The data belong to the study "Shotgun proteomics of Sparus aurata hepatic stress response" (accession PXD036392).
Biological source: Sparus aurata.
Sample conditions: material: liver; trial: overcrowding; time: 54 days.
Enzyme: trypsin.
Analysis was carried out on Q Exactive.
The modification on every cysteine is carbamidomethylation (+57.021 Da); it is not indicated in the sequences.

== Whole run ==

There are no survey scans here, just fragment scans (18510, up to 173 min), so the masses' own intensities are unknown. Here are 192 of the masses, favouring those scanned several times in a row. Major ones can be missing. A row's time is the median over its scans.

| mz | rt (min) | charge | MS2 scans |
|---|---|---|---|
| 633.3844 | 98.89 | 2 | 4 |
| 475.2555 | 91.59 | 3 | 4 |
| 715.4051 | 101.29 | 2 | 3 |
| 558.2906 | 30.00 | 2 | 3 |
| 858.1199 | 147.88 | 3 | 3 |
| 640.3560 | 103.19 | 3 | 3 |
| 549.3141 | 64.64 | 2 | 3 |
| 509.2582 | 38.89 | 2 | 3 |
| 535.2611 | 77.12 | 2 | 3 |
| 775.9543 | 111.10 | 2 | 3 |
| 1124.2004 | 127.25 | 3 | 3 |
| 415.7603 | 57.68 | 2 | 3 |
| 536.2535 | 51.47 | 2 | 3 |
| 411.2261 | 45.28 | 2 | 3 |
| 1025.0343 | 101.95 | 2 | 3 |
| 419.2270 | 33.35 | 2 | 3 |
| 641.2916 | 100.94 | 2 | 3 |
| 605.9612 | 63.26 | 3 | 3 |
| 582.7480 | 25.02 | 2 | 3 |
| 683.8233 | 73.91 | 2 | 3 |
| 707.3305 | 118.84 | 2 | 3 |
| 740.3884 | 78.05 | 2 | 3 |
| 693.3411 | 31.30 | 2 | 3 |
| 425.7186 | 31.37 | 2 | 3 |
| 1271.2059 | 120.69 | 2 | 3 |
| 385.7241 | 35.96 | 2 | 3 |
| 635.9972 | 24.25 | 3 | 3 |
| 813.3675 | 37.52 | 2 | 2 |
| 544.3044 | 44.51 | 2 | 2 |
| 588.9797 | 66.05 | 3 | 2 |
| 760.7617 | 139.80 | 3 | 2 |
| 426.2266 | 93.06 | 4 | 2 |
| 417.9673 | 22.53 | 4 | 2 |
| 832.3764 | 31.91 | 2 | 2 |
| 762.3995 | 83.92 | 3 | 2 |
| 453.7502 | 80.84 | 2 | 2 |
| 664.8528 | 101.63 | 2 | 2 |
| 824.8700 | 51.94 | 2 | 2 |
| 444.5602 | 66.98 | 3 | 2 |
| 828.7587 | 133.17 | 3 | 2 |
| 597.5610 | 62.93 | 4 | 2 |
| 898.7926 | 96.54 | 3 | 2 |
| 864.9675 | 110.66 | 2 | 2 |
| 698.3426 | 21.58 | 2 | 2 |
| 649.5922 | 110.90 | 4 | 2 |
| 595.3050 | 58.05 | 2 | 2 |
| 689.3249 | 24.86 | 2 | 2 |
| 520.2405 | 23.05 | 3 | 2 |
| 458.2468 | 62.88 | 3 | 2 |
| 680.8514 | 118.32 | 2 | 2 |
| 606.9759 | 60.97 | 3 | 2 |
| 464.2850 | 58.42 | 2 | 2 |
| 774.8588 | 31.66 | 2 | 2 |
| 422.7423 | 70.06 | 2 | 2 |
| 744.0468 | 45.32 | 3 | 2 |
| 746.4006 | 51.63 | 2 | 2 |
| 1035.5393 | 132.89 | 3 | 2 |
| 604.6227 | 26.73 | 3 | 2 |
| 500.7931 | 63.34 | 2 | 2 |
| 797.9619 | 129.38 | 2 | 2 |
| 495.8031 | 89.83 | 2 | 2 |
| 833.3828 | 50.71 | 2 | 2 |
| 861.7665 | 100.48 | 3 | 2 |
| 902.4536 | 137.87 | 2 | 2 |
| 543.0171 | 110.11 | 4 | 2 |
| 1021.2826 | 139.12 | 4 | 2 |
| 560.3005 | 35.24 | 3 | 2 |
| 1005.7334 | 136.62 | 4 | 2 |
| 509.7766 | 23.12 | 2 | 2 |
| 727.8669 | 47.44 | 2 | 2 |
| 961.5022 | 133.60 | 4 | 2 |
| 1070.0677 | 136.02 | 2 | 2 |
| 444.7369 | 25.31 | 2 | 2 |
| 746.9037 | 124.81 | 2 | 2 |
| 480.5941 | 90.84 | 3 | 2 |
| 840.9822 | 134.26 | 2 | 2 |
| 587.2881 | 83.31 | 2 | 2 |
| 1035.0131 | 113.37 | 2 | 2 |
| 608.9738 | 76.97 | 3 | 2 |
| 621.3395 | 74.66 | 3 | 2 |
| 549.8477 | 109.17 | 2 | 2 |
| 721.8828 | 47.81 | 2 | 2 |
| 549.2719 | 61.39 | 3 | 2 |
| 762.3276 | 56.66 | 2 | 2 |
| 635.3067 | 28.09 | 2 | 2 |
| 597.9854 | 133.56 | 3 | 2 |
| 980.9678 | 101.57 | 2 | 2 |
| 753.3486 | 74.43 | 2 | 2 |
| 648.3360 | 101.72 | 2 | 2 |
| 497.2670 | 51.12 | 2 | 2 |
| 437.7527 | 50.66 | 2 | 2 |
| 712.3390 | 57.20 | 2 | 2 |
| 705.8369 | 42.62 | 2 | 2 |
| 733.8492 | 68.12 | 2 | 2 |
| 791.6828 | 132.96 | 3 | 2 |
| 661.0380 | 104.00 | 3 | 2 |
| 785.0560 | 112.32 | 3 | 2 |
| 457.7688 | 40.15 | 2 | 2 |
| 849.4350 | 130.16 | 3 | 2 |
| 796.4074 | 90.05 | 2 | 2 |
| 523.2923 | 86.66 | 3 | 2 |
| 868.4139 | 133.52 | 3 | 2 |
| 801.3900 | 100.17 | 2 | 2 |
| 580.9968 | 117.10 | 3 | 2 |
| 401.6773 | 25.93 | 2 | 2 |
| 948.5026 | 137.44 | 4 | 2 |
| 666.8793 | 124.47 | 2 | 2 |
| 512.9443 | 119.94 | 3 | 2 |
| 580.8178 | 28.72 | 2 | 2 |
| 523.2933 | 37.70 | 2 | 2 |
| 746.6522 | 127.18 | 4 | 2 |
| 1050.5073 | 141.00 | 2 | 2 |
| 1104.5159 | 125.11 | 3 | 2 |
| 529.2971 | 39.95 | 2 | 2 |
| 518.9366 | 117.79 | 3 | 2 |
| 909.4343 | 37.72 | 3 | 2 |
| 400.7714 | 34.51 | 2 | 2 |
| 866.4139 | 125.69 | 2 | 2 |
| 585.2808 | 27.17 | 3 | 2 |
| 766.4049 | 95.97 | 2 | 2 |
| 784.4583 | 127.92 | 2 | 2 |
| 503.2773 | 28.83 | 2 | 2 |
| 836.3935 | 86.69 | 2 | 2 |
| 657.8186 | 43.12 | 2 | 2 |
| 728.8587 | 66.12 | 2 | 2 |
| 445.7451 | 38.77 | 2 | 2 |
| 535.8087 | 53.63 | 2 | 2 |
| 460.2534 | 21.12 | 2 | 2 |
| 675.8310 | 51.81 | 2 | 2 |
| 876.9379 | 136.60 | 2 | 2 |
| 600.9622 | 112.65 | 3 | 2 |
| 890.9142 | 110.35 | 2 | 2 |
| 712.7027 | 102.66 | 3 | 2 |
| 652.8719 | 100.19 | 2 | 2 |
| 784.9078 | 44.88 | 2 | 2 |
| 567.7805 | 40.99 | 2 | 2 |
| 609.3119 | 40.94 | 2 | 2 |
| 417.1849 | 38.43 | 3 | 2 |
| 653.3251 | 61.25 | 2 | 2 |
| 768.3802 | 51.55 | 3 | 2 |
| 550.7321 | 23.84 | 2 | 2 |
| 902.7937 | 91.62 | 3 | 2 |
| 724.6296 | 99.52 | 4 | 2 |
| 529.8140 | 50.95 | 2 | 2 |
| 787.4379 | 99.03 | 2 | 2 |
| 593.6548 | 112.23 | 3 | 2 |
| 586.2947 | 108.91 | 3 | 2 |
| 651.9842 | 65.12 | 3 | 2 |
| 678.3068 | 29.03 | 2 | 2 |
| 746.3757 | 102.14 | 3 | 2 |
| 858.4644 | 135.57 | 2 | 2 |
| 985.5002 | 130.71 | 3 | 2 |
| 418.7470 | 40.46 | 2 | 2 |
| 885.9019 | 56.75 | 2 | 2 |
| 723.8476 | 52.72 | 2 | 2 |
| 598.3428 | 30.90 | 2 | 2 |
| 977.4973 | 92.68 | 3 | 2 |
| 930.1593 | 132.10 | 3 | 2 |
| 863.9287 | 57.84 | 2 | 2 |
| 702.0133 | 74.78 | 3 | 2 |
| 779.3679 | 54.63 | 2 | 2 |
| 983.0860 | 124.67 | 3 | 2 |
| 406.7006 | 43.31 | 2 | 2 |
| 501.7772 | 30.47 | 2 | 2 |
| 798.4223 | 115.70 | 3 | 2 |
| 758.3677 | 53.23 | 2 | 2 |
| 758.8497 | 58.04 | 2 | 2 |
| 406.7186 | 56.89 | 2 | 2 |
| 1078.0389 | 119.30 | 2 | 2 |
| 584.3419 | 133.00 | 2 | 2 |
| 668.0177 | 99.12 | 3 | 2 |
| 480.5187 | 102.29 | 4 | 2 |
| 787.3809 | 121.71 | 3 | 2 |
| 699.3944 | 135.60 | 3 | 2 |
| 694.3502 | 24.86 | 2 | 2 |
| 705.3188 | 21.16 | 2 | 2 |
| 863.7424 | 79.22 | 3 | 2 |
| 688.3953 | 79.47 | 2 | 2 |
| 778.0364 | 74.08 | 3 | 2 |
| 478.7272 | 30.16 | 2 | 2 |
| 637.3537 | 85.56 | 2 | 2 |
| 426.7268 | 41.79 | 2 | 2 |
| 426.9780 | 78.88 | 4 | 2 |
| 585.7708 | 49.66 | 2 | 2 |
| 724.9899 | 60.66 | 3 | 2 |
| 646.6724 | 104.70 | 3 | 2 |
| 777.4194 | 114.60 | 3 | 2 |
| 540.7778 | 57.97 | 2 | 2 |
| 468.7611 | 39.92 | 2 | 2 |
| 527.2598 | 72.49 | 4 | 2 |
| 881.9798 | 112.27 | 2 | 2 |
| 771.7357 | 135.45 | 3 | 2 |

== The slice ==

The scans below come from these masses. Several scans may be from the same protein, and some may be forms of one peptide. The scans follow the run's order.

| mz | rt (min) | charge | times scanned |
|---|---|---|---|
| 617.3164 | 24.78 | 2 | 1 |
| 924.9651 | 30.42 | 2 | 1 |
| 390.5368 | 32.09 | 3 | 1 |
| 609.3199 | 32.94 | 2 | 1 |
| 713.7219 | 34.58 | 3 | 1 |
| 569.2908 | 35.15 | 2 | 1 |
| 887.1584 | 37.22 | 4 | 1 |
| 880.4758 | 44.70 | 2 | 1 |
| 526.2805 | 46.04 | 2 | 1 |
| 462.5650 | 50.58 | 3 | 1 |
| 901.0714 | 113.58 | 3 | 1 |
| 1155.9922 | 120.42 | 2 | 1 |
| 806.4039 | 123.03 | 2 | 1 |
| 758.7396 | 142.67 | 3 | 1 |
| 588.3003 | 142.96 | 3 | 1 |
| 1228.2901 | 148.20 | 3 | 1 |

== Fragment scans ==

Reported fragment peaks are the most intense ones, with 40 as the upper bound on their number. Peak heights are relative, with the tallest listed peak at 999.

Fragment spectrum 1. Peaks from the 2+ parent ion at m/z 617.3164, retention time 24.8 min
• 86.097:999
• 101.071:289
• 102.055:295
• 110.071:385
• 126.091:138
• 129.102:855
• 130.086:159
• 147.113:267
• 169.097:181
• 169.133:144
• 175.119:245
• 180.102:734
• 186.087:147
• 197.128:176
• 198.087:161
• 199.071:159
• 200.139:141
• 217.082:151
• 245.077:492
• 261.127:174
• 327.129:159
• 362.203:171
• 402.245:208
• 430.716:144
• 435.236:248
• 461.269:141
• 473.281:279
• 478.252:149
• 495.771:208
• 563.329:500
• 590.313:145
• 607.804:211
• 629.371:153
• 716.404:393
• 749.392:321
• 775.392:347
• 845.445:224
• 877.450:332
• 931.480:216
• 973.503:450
First choice: LM(+15.99)QESGVAVQR - 99%
Fragment annotation:
- imm L/I, 86.097
- y9, 973.503
- y7, 716.404
- imm E, 102.055
- imm Q, 101.071
- y4, 473.281
- y1, 175.119
- y8, 845.445
- y3, 402.245
- b2-CH4SO, 197.128
- b2, 261.127
- y6, 629.371
- y9-H2O 2+, 478.252
Looks chimeric with: DELQADKPYR, 2+, precursor 617.81. Ions: b2 245.077, y3 435.236, y4 563.329, y6 749.392, y7 877.450

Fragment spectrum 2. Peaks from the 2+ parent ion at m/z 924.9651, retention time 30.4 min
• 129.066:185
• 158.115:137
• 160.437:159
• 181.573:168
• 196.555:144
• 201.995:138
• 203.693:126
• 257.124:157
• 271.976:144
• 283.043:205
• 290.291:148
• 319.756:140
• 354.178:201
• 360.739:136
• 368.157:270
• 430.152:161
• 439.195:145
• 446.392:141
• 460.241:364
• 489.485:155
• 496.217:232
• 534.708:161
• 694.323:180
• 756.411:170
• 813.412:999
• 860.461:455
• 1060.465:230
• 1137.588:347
First choice: QQQQAQPNIPQQPDTK - 90%
Fragment annotation:
- y7, 813.412
- y4, 460.241
- y10, 1137.588
- b3-NH3, 368.157
- b4-NH3, 496.217
- PQQ internal, 354.178
- b6-H2O, 694.323
- b2, 257.124

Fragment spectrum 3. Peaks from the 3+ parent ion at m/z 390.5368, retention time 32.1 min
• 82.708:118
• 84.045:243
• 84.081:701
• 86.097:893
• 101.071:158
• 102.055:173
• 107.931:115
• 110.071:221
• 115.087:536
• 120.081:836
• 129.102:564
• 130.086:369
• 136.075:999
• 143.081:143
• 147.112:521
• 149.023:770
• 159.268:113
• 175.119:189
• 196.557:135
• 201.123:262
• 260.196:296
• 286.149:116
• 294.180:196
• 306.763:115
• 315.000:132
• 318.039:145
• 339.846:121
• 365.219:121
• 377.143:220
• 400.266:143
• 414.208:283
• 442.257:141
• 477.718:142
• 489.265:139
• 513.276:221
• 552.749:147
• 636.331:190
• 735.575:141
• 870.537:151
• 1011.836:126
First choice: ERQVYEAFK - 99%
Fragment annotation:
- imm Y, 136.075
- imm F, 120.081
- imm K-NH3, 84.081
- y1-H2O, 129.102
- y1, 147.112
- y1-NH3, 130.086
- b3, 414.208
- imm E-H2O, 84.045
- b4, 513.276
- y2, 294.180
- a1, 102.055
- imm Q, 101.071
- y3, 365.219
- b2, 286.149

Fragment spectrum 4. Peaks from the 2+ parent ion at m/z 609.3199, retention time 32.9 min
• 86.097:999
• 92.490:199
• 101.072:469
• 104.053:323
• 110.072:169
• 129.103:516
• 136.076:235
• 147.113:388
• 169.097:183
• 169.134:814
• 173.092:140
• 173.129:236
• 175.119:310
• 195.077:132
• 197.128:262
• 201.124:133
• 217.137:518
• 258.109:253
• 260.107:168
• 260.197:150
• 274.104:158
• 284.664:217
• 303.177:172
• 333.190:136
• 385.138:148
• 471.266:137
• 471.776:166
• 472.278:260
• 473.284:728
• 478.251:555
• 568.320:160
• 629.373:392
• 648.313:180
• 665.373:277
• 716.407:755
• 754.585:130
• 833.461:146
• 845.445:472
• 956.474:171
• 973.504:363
Relative to scan 1, the neutral mass is about 15.99 Da lighter. The peaks in common include scan 1's y1, y4, y6, y7, y8 and y9.
First choice: LMQESGVAVQR - 99%
Fragment annotation:
- imm L/I, 86.097
- y7, 716.407
- y4, 473.284
- y9-H2O 2+, 478.251
- a2, 217.137
- y8, 845.445
- imm Q, 101.072
- y6, 629.373
- y9, 973.504
- imm M, 104.053
- y1, 175.119
- QE internal, 258.109
- y2, 303.177
- y9-NH3, 956.474
- MQ internal, 260.107
- ESG internal, 274.104

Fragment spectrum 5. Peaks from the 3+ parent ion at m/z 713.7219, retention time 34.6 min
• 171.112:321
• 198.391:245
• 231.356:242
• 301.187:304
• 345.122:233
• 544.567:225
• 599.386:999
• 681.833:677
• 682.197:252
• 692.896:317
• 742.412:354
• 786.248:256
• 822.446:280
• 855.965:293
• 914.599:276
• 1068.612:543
First choice: VAAQQSATGASVVTVRPSQPGK - 60% / something else - 40%
Fragment annotation:
- y10, 1068.612
- y15 2+, 742.412
- b2, 171.112
- y3, 301.187
- b18 2+, 855.965

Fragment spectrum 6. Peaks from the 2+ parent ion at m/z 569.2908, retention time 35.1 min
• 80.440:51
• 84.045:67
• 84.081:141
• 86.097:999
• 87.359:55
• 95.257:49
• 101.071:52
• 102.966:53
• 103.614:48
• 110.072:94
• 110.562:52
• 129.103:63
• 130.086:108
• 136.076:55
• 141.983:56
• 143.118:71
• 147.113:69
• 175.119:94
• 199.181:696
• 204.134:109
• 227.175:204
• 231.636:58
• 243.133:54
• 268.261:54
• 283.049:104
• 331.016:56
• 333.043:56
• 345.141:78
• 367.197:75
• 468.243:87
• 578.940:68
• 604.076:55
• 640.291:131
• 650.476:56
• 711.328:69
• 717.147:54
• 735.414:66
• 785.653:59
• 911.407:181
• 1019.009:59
First choice: LIEAAGDTYGK - 99%
Fragment annotation:
- imm L/I, 86.097
- a2, 199.181
- b2, 227.175
- y9, 911.407
- imm K-NH3, 84.081
- y6, 640.291
- y2, 204.134
- y1-NH3, 130.086
- y4, 468.243
- AGDT internal, 345.141
- y3, 367.197
- y1, 147.113
- y7, 711.328
- imm E-H2O, 84.045
- y1-H2O, 129.103
- imm Y, 136.076
- IE internal, 243.133

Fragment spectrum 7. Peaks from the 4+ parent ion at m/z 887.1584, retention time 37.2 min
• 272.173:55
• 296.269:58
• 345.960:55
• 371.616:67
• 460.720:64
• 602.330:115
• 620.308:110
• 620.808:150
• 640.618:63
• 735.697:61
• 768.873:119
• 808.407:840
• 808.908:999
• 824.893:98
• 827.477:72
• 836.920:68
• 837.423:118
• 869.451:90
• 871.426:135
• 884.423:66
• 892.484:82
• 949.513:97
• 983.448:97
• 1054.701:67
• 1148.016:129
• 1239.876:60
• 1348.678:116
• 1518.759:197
First choice: ASAASPSSGPAPAGAASNQDADQPAEPRDPASSQEPR - 60% / something else - 40%
Fragment annotation:
- y11 2+ iso1, 620.808
- y8, 871.426
- y21 2+, 1148.016
- y14 2+, 768.873
- y11 2+, 620.308
- y18 2+, 983.448
- y2, 272.173

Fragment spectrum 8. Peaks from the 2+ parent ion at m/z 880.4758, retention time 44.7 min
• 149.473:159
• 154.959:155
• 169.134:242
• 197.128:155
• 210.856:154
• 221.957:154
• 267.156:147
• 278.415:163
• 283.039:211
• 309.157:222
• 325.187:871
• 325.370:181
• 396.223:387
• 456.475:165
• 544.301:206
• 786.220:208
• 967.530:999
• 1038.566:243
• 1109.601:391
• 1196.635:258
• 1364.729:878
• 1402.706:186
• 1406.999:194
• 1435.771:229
First choice: PVQAPASAAPAPTAAVGQR - 90%
Fragment annotation:
- y10, 967.530
- y15, 1364.729
- b3, 325.187
- y12, 1109.601
- b4, 396.223
- y13, 1196.635
- y11, 1038.566
- a2, 169.134
- y16, 1435.771
- b2, 197.128

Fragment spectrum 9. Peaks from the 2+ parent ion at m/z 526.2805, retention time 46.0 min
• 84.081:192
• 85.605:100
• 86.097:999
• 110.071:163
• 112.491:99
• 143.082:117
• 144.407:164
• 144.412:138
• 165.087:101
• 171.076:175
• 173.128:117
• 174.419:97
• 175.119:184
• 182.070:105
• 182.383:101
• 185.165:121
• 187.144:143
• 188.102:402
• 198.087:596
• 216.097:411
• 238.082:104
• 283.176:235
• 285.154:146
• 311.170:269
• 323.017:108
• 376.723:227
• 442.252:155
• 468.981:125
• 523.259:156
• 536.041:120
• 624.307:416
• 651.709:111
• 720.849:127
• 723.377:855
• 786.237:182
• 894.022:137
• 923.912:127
First choice: NTIVTSFNR - 99%
Fragment annotation:
- imm L/I, 86.097
- y6, 723.377
- b2-H2O, 198.087
- y5, 624.307
- b2, 216.097
- a2, 188.102
- b3-H2O, 311.170
- y1, 175.119
- y4, 523.259

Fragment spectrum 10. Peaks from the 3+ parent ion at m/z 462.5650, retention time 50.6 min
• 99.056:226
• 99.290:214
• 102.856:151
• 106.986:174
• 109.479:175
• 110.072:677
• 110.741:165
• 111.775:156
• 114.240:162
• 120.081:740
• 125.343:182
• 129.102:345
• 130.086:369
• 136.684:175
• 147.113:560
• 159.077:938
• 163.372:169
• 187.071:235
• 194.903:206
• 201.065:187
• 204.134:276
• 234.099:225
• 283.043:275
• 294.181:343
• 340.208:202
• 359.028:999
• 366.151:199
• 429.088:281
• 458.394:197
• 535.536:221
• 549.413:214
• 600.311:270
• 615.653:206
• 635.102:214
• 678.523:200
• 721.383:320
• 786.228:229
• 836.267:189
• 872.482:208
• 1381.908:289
First choice: DANGGHLAEQVFK - 90%
Fragment annotation:
- a2, 159.077
- imm F, 120.081
- imm H, 110.072
- y1, 147.113
- y1-NH3, 130.086
- y1-H2O, 129.102
- y2, 294.181
- y6, 721.383
- y11 2+, 600.311
- b2, 187.071
- NGGH internal, 366.151

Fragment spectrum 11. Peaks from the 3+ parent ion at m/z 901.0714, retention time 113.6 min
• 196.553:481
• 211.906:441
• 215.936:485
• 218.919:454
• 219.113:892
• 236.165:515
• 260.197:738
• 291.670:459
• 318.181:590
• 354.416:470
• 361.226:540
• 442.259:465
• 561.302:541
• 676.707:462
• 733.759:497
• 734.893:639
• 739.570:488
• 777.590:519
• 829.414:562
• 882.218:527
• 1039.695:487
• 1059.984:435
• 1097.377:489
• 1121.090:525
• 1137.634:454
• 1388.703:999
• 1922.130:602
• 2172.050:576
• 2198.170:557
First choice: AVFAMDDMTESDPTETEAAKWDLK - 60% / something else - 40%
Fragment annotation:
- y12, 1388.703
- y2, 260.197
- b3, 318.181
- y4, 561.302

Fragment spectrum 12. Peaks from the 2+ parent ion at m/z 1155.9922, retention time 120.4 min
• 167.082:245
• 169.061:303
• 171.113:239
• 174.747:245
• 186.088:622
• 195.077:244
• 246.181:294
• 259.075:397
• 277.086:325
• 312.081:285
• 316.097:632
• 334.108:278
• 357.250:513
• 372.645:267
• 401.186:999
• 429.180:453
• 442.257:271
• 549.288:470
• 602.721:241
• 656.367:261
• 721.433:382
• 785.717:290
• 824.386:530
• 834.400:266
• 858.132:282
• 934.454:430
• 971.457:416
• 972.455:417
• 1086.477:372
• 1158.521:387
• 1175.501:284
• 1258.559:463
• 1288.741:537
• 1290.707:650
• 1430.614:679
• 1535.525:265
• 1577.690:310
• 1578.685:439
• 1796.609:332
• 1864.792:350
First choice: EM(+15.99)GITDAFGDTADFSGMSSEVK - 99%
Fragment annotation:
- y14, 1430.614
- b3-H2O, 316.097
- y8, 824.386
- y5, 549.288
- y12, 1258.559
- b4-H2O, 429.180
- y15 iso1, 1578.685
- y9 iso1, 972.455
- y9, 971.457
- b2-H2O, 259.075
- y10, 1086.477
- y18, 1864.792
- b2, 277.086
- y15, 1577.690
- y2, 246.181
- b3, 334.108

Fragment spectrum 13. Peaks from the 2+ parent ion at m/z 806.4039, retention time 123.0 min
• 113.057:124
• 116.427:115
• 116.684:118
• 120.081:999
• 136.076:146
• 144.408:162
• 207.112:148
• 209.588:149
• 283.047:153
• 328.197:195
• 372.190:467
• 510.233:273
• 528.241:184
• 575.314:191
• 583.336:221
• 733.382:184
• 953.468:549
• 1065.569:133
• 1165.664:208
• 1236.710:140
First choice: (-17.03)-QLFSSLGYSAQTQAK - 90%
Fragment annotation:
- imm F, 120.081
- y9, 953.468
- b3, 372.190
- y3-H2O, 328.197
- y5, 575.314
- b5-H2O, 528.241
- y7, 733.382
- b2-H2O, 207.112
- imm Y, 136.076

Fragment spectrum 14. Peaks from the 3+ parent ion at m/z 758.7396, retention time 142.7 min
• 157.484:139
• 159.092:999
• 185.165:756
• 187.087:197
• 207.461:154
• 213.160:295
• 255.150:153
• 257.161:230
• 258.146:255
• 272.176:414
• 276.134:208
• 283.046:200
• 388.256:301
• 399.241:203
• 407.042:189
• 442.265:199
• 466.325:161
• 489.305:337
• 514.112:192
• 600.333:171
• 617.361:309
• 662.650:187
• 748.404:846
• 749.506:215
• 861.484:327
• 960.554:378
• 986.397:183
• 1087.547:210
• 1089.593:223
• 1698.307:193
First choice: LVWIESDKDVEVLMQTLQK - 99%
Fragment annotation:
- imm W, 159.092
- y6, 748.404
- a2, 185.165
- y8, 960.554
- y4, 489.305
- y7, 861.484
- y5, 617.361
- y3, 388.256
- b2, 213.160
- y2-NH3, 258.146
- y2-H2O, 257.161
- y9, 1089.593
- b3, 399.241
- y5-NH3, 600.333

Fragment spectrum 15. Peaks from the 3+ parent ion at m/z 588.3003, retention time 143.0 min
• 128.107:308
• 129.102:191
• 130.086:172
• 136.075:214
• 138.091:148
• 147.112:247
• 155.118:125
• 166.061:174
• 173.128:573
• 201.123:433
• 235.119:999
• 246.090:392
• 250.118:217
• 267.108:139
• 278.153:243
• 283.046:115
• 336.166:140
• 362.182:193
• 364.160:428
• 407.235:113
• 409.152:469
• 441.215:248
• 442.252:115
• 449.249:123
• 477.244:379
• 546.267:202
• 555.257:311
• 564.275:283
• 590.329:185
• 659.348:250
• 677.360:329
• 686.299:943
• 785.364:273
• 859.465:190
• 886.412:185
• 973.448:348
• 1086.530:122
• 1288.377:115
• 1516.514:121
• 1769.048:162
First choice: VTPHEIISTVMNYMK - 99%
Fragment annotation:
- PH internal, 235.119
- y5, 686.299
- a2, 173.128
- MNY internal, 409.152
- b2, 201.123
- PHE internal, 364.160
- MN internal, 246.090
- PHEI internal, 477.244
- y8, 973.448
- b6, 677.360
- y4, 555.257
- b5, 564.275
- y6, 785.364
- b6-H2O, 659.348
- y3, 441.215
- y1, 147.112
- y2, 278.153
- imm Y, 136.075
- b5-H2O, 546.267
- y1-H2O, 129.102
- b8-H2O, 859.465
- PHEII internal, 590.329
- y7, 886.412
- y1-NH3, 130.086
- TPH internal, 336.166
- HE internal, 267.108
- y9, 1086.530

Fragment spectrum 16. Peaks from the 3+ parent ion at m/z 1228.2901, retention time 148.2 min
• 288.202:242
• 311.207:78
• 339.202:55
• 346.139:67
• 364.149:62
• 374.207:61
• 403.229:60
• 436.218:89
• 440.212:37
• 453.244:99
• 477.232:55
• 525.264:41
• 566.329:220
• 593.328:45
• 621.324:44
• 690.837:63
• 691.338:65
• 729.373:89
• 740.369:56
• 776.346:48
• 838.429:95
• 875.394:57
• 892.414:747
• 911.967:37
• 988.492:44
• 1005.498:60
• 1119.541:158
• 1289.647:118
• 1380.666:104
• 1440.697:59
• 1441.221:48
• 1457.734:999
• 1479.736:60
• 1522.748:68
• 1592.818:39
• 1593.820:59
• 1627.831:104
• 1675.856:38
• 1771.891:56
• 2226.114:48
First choice: DTFLKPDFTSLDVLTFAGSGIPAGINIPNYDDIR - 90%
Fragment annotation:
- y13, 1457.734
- y7, 892.414
- y2, 288.202
- PAGINI internal, 566.329
- y9, 1119.541
- y11, 1289.647
- b12, 1380.666
- y15, 1627.831
- PAGIN internal, 453.244
- b15-H2O 2+, 838.429
- y13 2+, 729.373
- b3-H2O, 346.139
- b12 2+ iso1, 691.338
- b12 2+, 690.837
- b3, 364.149
- y8, 1005.498
- y3, 403.229
- b13, 1479.736
- y13-NH3, 1440.697
- b14 iso1, 1593.820
- y7-NH3, 875.394
- b13 2+, 740.369
- y17, 1771.891
- GIPA internal, 339.202
- b4, 477.232
- b21, 2226.114
- b14, 1592.818
- b15-H2O, 1675.856
- b16-H2O 2+, 911.967

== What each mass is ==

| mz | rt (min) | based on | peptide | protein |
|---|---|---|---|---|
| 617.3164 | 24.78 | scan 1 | LM(+15.99)QESGVAVQR | SUCLG2 |
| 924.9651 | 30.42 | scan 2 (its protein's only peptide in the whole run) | QQQQAQPNIPQQPDTK | ATXN3 (rests on one peptide) |
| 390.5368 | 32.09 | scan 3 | ERQVYEAFK | SUCLG2 |
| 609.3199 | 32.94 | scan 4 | LMQESGVAVQR | SUCLG2 |
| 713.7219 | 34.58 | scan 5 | VAAQQSATGASVVTVRPSQPGK (uncertain) | hcfc1a, if the peptide is right |
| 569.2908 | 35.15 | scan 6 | LIEAAGDTYGK | RDH8 |
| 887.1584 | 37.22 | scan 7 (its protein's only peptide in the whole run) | ASAASPSSGPAPAGAASNQDADQPAEPRDPASSQEPR (uncertain) | COPS7A, if the peptide is right (rests on one peptide) |
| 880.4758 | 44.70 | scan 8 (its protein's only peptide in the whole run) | PVQAPASAAPAPTAAVGQR | LSM14A (rests on one peptide) |
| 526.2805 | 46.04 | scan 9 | NTIVTSFNR | ACO2 |
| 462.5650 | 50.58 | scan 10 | DANGGHLAEQVFK | Profilin (A0A671WUP5) |
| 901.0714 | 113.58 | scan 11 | AVFAMDDMTESDPTETEAAKWDLK (uncertain) | SUCLG2, if the peptide is right |
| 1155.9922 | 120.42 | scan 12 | EM(+15.99)GITDAFGDTADFSGMSSEVK | SERPINA4 |
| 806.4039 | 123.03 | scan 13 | (-17.03)-QLFSSLGYSAQTQAK | SERPINA4 |
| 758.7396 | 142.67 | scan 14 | LVWIESDKDVEVLMQTLQK | atox1 |
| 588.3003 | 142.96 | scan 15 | VTPHEIISTVMNYMK | Si:ch211-93g23.2 (A0A671Y8Z8) |
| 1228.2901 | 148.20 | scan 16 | DTFLKPDFTSLDVLTFAGSGIPAGINIPNYDDIR | DPP3 |

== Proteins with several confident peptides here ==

- Scans 1, 3 and 4: 2 peptides of Succinate--CoA ligase [GDP-forming] subunit beta, mitochondrial (SUCLG2, A0A671V0Y0). These scans cover residues 70-80 and 361-369 of its 453 residues. Scan 11 may belong here too.
- Scans 12 and 13: 2 peptides of Serpin peptidase inhibitor, clade A (alpha-1 antiproteinase, antitrypsin), member 1 (SERPINA4, A0A671VHN9). These scans cover residues 123-137 and 351-372 of its 440 residues.